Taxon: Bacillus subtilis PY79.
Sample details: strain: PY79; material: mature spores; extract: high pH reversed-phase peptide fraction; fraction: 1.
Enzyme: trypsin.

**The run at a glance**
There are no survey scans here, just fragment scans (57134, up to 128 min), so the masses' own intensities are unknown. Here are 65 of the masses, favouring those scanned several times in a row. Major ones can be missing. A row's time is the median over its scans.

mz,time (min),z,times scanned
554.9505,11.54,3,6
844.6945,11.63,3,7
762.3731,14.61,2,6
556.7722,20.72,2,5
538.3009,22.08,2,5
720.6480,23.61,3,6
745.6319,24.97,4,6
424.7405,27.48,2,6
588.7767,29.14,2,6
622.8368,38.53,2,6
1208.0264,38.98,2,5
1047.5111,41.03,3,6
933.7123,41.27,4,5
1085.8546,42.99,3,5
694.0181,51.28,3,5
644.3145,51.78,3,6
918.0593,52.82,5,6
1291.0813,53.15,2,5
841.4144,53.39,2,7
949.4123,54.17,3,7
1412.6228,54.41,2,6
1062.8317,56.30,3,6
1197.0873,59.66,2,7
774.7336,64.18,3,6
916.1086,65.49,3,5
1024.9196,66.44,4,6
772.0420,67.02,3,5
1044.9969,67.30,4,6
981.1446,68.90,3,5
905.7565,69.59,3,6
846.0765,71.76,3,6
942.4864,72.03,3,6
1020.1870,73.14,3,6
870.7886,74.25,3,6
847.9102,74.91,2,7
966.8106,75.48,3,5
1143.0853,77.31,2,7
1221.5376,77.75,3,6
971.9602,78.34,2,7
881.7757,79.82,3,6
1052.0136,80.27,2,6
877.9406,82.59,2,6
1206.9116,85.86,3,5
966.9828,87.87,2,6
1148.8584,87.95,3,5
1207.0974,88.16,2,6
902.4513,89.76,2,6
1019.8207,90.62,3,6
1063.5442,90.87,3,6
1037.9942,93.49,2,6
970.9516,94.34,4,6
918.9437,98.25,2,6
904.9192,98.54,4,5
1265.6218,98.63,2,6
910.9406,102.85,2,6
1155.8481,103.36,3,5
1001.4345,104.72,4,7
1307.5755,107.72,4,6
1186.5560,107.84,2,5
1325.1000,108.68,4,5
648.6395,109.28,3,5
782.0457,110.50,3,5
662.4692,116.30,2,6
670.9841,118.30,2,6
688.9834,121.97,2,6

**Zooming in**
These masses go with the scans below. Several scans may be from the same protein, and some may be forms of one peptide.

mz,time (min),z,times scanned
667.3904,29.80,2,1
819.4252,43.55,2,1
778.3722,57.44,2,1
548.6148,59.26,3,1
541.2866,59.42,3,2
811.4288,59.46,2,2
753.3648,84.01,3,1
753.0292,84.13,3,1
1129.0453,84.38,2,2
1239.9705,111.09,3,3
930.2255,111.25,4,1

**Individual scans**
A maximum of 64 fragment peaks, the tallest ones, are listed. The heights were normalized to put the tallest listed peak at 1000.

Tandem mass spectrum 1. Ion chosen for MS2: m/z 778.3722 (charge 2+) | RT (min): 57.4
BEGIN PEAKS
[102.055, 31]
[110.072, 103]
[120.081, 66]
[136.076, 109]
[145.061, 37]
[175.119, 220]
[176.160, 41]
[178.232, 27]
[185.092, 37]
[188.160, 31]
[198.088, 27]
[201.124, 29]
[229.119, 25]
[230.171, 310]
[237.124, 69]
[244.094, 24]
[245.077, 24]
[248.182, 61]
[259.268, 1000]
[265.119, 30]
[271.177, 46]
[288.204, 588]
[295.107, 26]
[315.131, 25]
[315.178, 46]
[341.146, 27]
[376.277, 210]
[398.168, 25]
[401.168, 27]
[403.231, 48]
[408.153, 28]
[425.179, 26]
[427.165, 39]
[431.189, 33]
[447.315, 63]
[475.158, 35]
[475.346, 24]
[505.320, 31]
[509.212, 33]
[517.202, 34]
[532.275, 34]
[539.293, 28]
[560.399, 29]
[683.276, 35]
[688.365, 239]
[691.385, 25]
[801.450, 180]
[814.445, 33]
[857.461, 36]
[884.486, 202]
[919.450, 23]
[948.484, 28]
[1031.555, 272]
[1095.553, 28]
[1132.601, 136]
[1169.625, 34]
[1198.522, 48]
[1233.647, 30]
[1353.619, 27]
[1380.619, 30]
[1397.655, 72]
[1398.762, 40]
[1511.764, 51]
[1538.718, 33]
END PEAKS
Possible identities: unassigned

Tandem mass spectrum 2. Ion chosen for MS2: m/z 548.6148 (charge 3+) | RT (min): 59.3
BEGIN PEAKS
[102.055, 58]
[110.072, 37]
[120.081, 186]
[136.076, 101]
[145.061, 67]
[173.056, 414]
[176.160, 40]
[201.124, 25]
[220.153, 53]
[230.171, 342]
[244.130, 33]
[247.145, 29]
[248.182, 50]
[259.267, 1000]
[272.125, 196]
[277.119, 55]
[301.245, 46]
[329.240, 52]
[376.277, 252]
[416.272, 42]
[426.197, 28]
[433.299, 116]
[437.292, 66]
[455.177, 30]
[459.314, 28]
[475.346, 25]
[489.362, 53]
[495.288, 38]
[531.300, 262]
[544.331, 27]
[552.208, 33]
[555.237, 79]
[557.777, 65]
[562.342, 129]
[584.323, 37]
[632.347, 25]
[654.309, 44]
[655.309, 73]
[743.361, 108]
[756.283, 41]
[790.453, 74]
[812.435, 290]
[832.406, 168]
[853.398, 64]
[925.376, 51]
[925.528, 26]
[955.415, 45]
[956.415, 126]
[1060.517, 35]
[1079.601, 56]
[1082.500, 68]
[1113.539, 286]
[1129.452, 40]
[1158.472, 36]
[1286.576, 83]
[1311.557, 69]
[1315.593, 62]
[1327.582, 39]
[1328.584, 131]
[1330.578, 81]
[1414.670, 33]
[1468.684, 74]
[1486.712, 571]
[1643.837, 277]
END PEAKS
Possible identities:
1. (+229.16)-VSDWDLDEGK(+229.16) and a sodium ion in place of a proton (+21.982 Da), position not fixed by the fragments (0.90)
Annotation: 376.28 -> y1+, 433.30 -> y2+, 562.34 -> y3+, 812.44 -> y5+, 1113.54 -> y7+, 1315.59 -> y9+, 329.24 -> b1+, 416.27 -> b2+, 531.30 -> b3+, 832.41 -> b5+, 1082.50 -> b7+, 544.33 -> y3-H2O+, 301.25 -> a1+, 1643.84 -> p+, 552.21 -> int(WDLD(+21.98)), 102.06 -> imm. E, 230.17 -> whole tag

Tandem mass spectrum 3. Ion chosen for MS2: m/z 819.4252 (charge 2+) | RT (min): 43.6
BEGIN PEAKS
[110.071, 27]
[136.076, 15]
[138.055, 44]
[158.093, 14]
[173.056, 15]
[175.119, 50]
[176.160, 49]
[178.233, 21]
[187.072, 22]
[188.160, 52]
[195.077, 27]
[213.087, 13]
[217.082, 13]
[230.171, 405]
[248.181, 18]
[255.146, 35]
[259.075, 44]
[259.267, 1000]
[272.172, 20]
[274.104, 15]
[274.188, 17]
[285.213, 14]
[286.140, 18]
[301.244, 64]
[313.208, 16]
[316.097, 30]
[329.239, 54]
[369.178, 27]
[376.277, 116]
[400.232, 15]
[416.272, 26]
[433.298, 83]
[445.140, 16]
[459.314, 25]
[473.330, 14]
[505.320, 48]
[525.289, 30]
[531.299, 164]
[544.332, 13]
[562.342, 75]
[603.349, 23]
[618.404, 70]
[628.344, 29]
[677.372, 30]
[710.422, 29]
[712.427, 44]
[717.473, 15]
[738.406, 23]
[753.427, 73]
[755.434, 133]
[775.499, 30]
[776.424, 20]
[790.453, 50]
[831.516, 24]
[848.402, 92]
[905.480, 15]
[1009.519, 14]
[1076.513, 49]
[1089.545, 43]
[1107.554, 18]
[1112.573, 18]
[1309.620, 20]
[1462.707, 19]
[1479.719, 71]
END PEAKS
Against scan 2, this peptide measures about 5.99 Da lighter. Shared peaks include scan 2's b1+, b2+, b3+, y1+, y2+ and y3+. Moved by the same mass: scan 2's b7+ to 1076.51, y7+ to 1107.55, y9+ to 1309.62.
Possible identities:
1. (+229.16)-VSDW(+15.99)DLDEGK(+229.16) (0.90)
Annotation: 376.28 -> y1+, 433.30 -> y2+, 562.34 -> y3+, 677.37 -> y4+, 790.45 -> y5+, 905.48 -> y6+, 1107.55 -> y7+, 1309.62 -> y9+, 329.24 -> b1+, 416.27 -> b2+, 531.30 -> b3+, 848.40 -> b5+, 1076.51 -> b7+, 544.33 -> y3-H2O+, 1089.55 -> y7-H2O+, 301.24 -> a1+, 230.17 -> whole tag

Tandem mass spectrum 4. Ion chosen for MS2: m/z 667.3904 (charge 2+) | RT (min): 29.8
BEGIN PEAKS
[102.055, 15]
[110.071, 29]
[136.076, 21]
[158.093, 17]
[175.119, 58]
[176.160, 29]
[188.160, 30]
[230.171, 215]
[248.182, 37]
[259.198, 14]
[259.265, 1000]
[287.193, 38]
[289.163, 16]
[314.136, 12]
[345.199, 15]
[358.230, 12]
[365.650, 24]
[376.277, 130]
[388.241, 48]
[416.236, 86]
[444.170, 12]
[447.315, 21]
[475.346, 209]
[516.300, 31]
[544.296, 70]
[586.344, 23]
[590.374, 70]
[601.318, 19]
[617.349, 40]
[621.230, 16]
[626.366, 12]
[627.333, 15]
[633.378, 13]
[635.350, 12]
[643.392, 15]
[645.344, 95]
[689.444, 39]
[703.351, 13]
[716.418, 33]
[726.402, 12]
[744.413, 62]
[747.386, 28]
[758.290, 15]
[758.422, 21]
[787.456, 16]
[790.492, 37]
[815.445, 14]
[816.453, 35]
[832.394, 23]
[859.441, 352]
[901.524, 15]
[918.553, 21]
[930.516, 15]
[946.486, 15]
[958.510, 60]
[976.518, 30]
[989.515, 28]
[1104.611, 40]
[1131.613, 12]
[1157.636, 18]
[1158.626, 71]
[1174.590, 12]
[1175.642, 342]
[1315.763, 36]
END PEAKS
Possible identities:
1. (+229.16)-GEQTVDVK(+229.16) (0.99)
Annotation: 376.28 -> y1+, 475.35 -> y2+, 590.37 -> y3+, 689.44 -> y4+, 790.49 -> y5+, 918.55 -> y6+, 287.19 -> b1+, 416.24 -> b2+, 544.30 -> b3+, 645.34 -> b4+, 744.41 -> b5+, 859.44 -> b6+, 958.51 -> b7+, 901.52 -> y6-NH3+, 627.33 -> b4-H2O+, 726.40 -> b5-H2O+, 259.20 -> a1+, 388.24 -> a2+, 516.30 -> a3+, 617.35 -> a4+, 716.42 -> a5+, 930.52 -> a7+, 102.06 -> imm. E, 230.17 -> whole tag

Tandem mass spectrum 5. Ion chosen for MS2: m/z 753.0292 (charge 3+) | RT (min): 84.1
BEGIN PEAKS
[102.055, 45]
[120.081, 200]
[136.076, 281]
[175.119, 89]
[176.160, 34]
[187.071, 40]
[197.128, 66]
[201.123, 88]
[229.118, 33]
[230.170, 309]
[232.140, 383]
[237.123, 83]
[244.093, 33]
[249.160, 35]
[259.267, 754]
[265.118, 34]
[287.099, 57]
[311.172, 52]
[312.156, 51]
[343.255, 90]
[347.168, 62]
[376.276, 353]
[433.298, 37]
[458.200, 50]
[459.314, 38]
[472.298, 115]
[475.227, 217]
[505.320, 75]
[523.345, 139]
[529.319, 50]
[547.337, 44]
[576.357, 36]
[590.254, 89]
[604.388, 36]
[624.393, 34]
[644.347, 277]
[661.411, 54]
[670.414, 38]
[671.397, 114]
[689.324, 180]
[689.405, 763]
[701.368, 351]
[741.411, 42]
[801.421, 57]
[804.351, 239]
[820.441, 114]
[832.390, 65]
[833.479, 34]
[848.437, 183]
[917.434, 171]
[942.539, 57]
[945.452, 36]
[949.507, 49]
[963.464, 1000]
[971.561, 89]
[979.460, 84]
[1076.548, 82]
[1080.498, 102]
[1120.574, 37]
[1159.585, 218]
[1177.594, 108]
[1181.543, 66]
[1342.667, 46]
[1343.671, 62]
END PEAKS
Possible identities:
1. (+229.16)-LEGDGFDITYLDVDQN(+0.98)GR (0.99)
Annotation: 175.12 -> y1+, 232.14 -> y2+, 347.17 -> y3+, 475.23 -> y4+, 590.25 -> y5+, 689.32 -> y6+, 804.35 -> y7+, 917.43 -> y8+, 1080.50 -> y9+, 1181.54 -> y10+, 343.26 -> b1+, 472.30 -> b2+, 529.32 -> b3+, 644.35 -> b4+, 701.37 -> b5+, 848.44 -> b6+, 963.46 -> b7+, 1076.55 -> b8+, 1177.59 -> b9+, 458.20 -> y4-NH3+, 945.45 -> b7-H2O+, 1159.59 -> b9-H2O+, 820.44 -> a6+, 187.07 -> int(EG), 201.12 -> int(DI-CO), 229.12 -> int(DI), 237.12 -> int(TY-CO), 244.09 -> int(DQ), 265.12 -> int(TY), 102.06 -> imm. E, 120.08 -> imm. F, 136.08 -> imm. Y, 230.17 -> whole tag

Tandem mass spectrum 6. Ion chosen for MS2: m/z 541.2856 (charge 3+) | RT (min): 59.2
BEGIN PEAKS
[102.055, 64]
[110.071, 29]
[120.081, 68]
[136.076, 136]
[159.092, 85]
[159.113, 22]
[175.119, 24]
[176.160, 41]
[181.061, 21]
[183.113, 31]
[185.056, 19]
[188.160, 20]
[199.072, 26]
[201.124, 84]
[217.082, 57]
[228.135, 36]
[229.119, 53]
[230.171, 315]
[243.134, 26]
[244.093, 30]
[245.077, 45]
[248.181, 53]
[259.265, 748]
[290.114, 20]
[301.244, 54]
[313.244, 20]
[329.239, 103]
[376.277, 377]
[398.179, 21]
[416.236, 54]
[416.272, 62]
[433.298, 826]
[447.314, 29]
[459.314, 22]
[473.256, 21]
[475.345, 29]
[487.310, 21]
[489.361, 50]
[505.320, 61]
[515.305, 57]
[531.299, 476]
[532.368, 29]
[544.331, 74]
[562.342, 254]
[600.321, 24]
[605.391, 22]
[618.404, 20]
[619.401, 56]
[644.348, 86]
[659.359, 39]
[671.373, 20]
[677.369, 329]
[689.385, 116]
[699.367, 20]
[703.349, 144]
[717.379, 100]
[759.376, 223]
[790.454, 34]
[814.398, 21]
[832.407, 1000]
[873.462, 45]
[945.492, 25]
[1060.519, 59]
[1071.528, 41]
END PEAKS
Compared with scan 3, this peptide measures about 16.00 Da lighter. Recurring here: scan 3's b1+, b2+, b3+, y1+, y2+, y3+, y4+ and y5+. Moved by the same mass: scan 3's b5+ to 832.41, b7+ to 1060.52.
Possible identities:
1. (+229.16)-VSDWDLDEGK(+229.16) (0.99)
Annotation: 376.28 -> y1+, 433.30 -> y2+, 562.34 -> y3+, 677.37 -> y4+, 790.45 -> y5+, 329.24 -> b1+, 416.27 -> b2+, 531.30 -> b3+, 717.38 -> b4+, 832.41 -> b5+, 945.49 -> b6+, 1060.52 -> b7+, 544.33 -> y3-H2O+, 659.36 -> y4-H2O+, 699.37 -> b4-H2O+, 814.40 -> b5-H2O+, 301.24 -> a1+, 689.39 -> a4+, 201.12 -> int(DL-CO), 217.08 -> int(DE-CO), 229.12 -> int(DL), 245.08 -> int(DE), 102.06 -> imm. E, 159.09 -> imm. W, 230.17 -> whole tag

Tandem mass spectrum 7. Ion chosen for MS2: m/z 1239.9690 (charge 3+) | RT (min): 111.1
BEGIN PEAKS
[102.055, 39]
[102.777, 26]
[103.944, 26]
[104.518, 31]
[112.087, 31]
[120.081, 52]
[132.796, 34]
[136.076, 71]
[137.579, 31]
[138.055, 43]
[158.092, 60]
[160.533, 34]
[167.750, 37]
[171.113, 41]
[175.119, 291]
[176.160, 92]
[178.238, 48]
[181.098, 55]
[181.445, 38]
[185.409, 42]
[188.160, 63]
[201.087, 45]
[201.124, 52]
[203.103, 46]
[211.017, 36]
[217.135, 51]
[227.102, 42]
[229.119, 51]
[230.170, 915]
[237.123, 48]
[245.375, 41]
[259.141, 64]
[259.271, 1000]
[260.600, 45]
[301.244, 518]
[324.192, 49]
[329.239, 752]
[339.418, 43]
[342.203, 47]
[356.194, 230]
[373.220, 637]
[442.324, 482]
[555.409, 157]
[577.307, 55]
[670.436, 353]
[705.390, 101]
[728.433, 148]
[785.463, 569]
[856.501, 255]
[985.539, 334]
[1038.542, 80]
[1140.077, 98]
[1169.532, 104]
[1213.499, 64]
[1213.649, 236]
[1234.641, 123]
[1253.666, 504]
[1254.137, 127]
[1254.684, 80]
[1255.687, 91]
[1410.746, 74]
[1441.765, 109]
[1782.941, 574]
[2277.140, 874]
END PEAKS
Possible identities:
1. (+229.16)-VLLDDAELDLDTTYEPFERPLGEELLEPTR (0.99)
Annotation: 175.12 -> y1+, 373.22 -> y3+, 728.43 -> y6+, 1253.67 -> y11+, 705.39 -> y12++, 1782.94 -> y15+, 2277.14 -> y19+, 329.24 -> b1+, 442.32 -> b2+, 555.41 -> b3+, 670.44 -> b4+, 785.46 -> b5+, 856.50 -> b6+, 985.54 -> b7+, 1213.65 -> b9+, 1441.77 -> b11+, 158.09 -> y1-NH3+, 259.14 -> y2-NH3+, 356.19 -> y3-NH3+, 301.24 -> a1+, 171.11 -> int(LG), 201.09 -> int(AE), 201.12 -> int(LD-CO), 203.10 -> int(TT), 227.10 -> int(EP), 229.12 -> int(LD), 342.20 -> int(LLD), 102.06 -> imm. E, 112.09 -> imm. R-NH3, 120.08 -> imm. F, 136.08 -> imm. Y, 230.17 -> whole tag

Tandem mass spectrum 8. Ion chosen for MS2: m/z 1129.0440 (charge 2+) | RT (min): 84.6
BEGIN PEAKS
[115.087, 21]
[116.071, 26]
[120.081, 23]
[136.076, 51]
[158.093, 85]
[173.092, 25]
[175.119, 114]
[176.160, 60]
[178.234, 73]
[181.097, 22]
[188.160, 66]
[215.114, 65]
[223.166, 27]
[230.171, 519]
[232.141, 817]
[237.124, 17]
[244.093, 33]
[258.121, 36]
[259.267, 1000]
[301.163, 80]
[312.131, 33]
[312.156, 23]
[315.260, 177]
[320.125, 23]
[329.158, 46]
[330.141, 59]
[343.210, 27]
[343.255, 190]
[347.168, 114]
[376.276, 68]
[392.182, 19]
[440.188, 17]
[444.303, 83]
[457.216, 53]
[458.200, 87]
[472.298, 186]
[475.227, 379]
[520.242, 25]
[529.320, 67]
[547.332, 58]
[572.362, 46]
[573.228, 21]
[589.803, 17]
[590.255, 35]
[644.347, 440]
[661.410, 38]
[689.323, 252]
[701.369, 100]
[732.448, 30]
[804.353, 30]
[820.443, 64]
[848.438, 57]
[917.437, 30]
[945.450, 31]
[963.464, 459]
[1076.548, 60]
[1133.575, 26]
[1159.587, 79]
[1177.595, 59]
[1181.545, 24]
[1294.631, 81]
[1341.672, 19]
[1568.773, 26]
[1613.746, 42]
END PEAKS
Same neutral mass as scan 5, at another charge. Shared peaks include scan 5's y2+, y3+, y4+, y5+, y6+, y7+, y8+ and y10+.
Possible identities:
1. (+229.16)-LEGDGFDITYLDVDQN(+0.98)GR (0.99)
Annotation: 175.12 -> y1+, 232.14 -> y2+, 347.17 -> y3+, 475.23 -> y4+, 590.26 -> y5+, 689.32 -> y6+, 804.35 -> y7+, 917.44 -> y8+, 1181.55 -> y10+, 1294.63 -> y11+, 1613.75 -> y14+, 343.26 -> b1+, 472.30 -> b2+, 529.32 -> b3+, 644.35 -> b4+, 701.37 -> b5+, 848.44 -> b6+, 963.46 -> b7+, 1076.55 -> b8+, 1177.60 -> b9+, 1568.77 -> b12+, 158.09 -> y1-NH3+, 215.11 -> y2-NH3+, 329.16 -> y3-H2O+, 330.14 -> y3-NH3+, 457.22 -> y4-H2O+, 458.20 -> y4-NH3+, 573.23 -> y5-NH3+, 945.45 -> b7-H2O+, 1159.59 -> b9-H2O+, 315.26 -> a1+, 444.30 -> a2+, 820.44 -> a6+, 244.09 -> int(DQ), 320.13 -> int(DGF), 392.18 -> int(YLD), 120.08 -> imm. F, 136.08 -> imm. Y, 230.17 -> whole tag

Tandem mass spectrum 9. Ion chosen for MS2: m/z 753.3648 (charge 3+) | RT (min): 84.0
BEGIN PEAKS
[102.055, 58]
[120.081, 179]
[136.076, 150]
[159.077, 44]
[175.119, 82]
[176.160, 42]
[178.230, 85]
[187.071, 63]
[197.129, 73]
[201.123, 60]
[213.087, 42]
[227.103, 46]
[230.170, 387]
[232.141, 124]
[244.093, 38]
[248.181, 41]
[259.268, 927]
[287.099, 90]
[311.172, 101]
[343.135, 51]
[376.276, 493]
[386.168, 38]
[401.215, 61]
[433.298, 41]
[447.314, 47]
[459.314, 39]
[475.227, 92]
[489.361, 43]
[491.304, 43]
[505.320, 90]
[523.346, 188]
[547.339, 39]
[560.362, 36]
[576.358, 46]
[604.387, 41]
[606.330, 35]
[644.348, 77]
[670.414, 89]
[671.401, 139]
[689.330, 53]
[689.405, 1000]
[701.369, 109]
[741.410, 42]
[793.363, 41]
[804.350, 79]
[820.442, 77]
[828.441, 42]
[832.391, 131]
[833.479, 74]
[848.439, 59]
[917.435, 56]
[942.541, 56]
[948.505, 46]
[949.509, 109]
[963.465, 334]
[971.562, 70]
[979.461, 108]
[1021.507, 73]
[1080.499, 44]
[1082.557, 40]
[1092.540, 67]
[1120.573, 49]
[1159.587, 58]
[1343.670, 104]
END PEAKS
Possible identities:
1. (+229.16)-LEGDGFDITYLDVDQN(+0.98)GR at M+1 (0.35)
2. something unlisted (0.65)
Annotation: 175.12 -> y1+, 232.14 -> y2+, 475.23 -> y4+, 689.33 -> y6+, 804.35 -> y7+, 917.44 -> y8+, 1080.50 -> y9+, 644.35 -> b4+, 701.37 -> b5+, 848.44 -> b6+, 963.47 -> b7+, 1159.59 -> b9-H2O+, 820.44 -> a6+, 102.06 -> imm. E, 120.08 -> imm. F, 136.08 -> imm. Y, 230.17 -> whole tag

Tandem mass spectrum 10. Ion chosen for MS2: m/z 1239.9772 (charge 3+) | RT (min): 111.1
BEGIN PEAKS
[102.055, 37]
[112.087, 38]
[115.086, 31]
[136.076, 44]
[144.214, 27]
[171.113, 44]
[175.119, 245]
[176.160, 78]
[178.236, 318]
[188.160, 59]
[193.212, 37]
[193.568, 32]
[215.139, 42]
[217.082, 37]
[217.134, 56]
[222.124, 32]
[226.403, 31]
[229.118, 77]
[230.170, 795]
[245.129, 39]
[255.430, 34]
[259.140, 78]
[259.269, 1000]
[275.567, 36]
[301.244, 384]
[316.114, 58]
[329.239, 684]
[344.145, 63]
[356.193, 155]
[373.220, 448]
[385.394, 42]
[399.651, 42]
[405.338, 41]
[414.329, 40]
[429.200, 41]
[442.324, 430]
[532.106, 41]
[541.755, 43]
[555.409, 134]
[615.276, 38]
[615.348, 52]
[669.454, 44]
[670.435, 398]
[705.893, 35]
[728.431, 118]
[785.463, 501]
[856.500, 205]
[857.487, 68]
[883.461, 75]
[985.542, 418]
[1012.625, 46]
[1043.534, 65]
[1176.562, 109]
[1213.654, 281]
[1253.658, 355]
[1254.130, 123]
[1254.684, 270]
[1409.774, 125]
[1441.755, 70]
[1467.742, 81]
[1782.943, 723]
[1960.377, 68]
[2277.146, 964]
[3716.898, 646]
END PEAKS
Same precursor as scan 7 and at about the same time. Shared peaks include scan 7's b7+, b9+, b11+, y1+, y3+, y6+, y15+ and y19+.
Possible identities:
1. (+229.16)-VLLDDAELDLDTTYEPFERPLGEELLEPTR (0.90)
Annotation: 175.12 -> y1+, 373.22 -> y3+, 615.35 -> y5+, 728.43 -> y6+, 1043.53 -> y9+, 1409.77 -> y12+, 1782.94 -> y15+, 2277.15 -> y19+, 329.24 -> b1+, 442.32 -> b2+, 555.41 -> b3+, 670.44 -> b4+, 785.46 -> b5+, 856.50 -> b6+, 985.54 -> b7+, 1213.65 -> b9+, 1441.76 -> b11+, 259.14 -> y2-NH3+, 356.19 -> y3-NH3+, 883.46 -> y15-NH3++, 301.24 -> a1+, 414.33 -> a2+, 171.11 -> int(LG), 217.08 -> int(DT), 217.13 -> int(PF-CO), 229.12 -> int(LD), 245.13 -> int(PF), 316.11 -> int(DAE), 344.15 -> int(LDD), 429.20 -> int(DAEL), 102.06 -> imm. E, 112.09 -> imm. R-NH3, 136.08 -> imm. Y, 230.17 -> whole tag

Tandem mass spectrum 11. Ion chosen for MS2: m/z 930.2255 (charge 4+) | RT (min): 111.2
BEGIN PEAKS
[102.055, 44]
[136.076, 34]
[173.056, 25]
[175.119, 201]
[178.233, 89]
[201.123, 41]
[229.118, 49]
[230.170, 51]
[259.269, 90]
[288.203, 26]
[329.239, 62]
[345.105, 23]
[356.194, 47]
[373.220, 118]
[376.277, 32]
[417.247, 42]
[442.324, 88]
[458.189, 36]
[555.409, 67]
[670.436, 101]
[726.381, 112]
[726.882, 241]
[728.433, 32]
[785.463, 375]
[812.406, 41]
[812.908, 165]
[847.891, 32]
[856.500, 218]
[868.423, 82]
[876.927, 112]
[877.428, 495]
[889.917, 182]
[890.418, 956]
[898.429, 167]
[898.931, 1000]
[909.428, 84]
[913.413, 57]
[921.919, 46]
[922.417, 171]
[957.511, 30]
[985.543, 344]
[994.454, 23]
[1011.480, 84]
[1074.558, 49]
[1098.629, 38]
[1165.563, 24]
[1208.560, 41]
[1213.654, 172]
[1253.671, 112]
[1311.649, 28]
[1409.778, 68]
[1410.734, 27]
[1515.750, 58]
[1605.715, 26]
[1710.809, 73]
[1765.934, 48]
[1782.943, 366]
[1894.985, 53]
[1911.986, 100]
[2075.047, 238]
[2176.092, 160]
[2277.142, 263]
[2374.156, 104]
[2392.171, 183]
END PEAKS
Same neutral mass as scan 7, at another charge and at about the same time. Recurring here: scan 7's b7+, b9+, y1+, y3+, y6+, y11+, y15+ and y19+.
Possible identities:
1. (+229.16)-VLLDDAELDLDTTYEPFERPLGEELLEPTR (0.99)
Annotation: 175.12 -> y1+, 373.22 -> y3+, 728.43 -> y6+, 1253.67 -> y11+, 1409.78 -> y12+, 1782.94 -> y15+, 1911.99 -> y16+, 2075.05 -> y17+, 2176.09 -> y18+, 2277.14 -> y19+, 2392.17 -> y20+, 329.24 -> b1+, 442.32 -> b2+, 555.41 -> b3+, 670.44 -> b4+, 785.46 -> b5+, 856.50 -> b6+, 985.54 -> b7+, 1098.63 -> b8+, 1213.65 -> b9+, 356.19 -> y3-NH3+, 2374.16 -> y20-H2O+, 201.12 -> int(LD-CO), 229.12 -> int(LD), 102.06 -> imm. E, 136.08 -> imm. Y, 230.17 -> whole tag

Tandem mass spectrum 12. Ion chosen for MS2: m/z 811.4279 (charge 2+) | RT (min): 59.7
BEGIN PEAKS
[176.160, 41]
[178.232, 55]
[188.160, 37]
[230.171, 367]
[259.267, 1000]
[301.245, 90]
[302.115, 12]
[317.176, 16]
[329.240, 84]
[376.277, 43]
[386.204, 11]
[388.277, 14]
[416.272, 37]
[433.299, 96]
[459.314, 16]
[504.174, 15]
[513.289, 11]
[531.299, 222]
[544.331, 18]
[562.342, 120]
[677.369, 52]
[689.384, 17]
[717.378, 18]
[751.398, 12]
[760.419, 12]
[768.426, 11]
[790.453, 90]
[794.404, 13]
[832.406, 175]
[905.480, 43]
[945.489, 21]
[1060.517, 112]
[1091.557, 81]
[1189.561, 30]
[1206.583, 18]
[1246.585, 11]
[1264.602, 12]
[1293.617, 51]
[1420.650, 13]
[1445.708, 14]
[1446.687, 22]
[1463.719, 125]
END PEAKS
The same neutral mass as scan 6, in a different charge state. The peaks in common include that scan's b5+, b6+, b7+, y1+, y2+, y3+, y4+ and y5+.
Possible identities:
1. (+229.16)-VSDWDLDEGK(+229.16) (0.99)
Annotation: 376.28 -> y1+, 433.30 -> y2+, 562.34 -> y3+, 677.37 -> y4+, 790.45 -> y5+, 905.48 -> y6+, 1091.56 -> y7+, 1206.58 -> y8+, 1293.62 -> y9+, 329.24 -> b1+, 416.27 -> b2+, 531.30 -> b3+, 717.38 -> b4+, 832.41 -> b5+, 945.49 -> b6+, 1060.52 -> b7+, 1189.56 -> b8+, 1246.59 -> b9+, 544.33 -> y3-H2O+, 513.29 -> b3-H2O+, 301.25 -> a1+, 388.28 -> a2+, 689.38 -> a4+, 302.12 -> int(DW), 504.17 -> int(SDWD), 230.17 -> whole tag

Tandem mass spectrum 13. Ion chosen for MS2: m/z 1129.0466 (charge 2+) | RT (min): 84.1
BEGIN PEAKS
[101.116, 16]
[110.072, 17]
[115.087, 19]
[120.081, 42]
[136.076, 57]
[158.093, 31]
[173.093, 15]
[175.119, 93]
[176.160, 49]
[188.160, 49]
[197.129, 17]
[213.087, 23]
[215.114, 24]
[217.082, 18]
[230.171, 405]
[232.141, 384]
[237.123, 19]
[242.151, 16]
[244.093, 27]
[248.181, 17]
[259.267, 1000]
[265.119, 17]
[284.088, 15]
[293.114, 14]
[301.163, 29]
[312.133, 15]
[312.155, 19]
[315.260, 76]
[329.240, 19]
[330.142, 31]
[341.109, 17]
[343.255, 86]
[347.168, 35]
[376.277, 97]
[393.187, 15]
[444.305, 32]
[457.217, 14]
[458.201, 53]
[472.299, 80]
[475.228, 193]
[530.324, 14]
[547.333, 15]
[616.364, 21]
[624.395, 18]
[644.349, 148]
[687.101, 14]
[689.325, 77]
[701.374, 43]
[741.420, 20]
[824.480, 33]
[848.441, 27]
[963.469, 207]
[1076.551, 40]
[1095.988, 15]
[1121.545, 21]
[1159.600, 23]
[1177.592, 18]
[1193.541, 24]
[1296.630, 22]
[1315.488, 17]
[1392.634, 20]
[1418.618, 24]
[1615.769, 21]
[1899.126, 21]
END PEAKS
Same precursor as scan 8. The peaks in common include that scan's b7+, b8+, b9+, y1+, y2+, y3+, y4+ and y6+.
Possible identities:
1. (+229.16)-LEGDGFDITYLDVDQN(+0.98)GR (0.99)
Annotation: 175.12 -> y1+, 232.14 -> y2+, 347.17 -> y3+, 475.23 -> y4+, 689.33 -> y6+, 343.26 -> b1+, 472.30 -> b2+, 644.35 -> b4+, 701.37 -> b5+, 848.44 -> b6+, 963.47 -> b7+, 1076.55 -> b8+, 1177.59 -> b9+, 158.09 -> y1-NH3+, 215.11 -> y2-NH3+, 330.14 -> y3-NH3+, 457.22 -> y4-H2O+, 458.20 -> y4-NH3+, 1392.63 -> y12-NH3+, 1159.60 -> b9-H2O+, 315.26 -> a1+, 444.31 -> a2+, 237.12 -> int(TY-CO), 244.09 -> int(DQ), 265.12 -> int(TY), 120.08 -> imm. F, 136.08 -> imm. Y, 230.17 -> whole tag

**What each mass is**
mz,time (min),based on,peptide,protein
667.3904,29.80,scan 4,(+229.16)-GEQTVDVK(+229.16),yhbJ
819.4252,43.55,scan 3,(+229.16)-VSDW(+15.99)DLDEGK(+229.16),yhbJ
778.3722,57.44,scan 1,unassigned,-
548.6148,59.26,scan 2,(+229.16)-VSDWDLDEGK(+229.16) with a sodium ion in place of a proton (+21.982 Da) (unlocalised),yhbJ
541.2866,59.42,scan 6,(+229.16)-VSDWDLDEGK(+229.16),yhbJ
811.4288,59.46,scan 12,(+229.16)-VSDWDLDEGK(+229.16),yhbJ
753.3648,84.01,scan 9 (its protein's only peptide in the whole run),(+229.16)-LEGDGFDITYLDVDQN(+0.98)GR at M+1 (only a guess),"iscS1, if the peptide is right (rests on one peptide)"
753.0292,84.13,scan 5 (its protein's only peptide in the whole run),(+229.16)-LEGDGFDITYLDVDQN(+0.98)GR,iscS1 (rests on one peptide)
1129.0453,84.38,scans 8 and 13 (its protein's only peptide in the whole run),(+229.16)-LEGDGFDITYLDVDQN(+0.98)GR,iscS1 (rests on one peptide)
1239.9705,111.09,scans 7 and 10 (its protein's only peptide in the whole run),(+229.16)-VLLDDAELDLDTTYEPFERPLGEELLEPTR,purM (rests on one peptide)
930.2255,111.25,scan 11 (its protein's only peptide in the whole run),(+229.16)-VLLDDAELDLDTTYEPFERPLGEELLEPTR,purM (rests on one peptide)

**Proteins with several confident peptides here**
- Scans 2, 3, 4, 6 and 12: 2 peptides of Putative efflux system component YhbJ (yhbJ, O31593). These scans cover residues 68-77 and 90-97 of its 221 residues.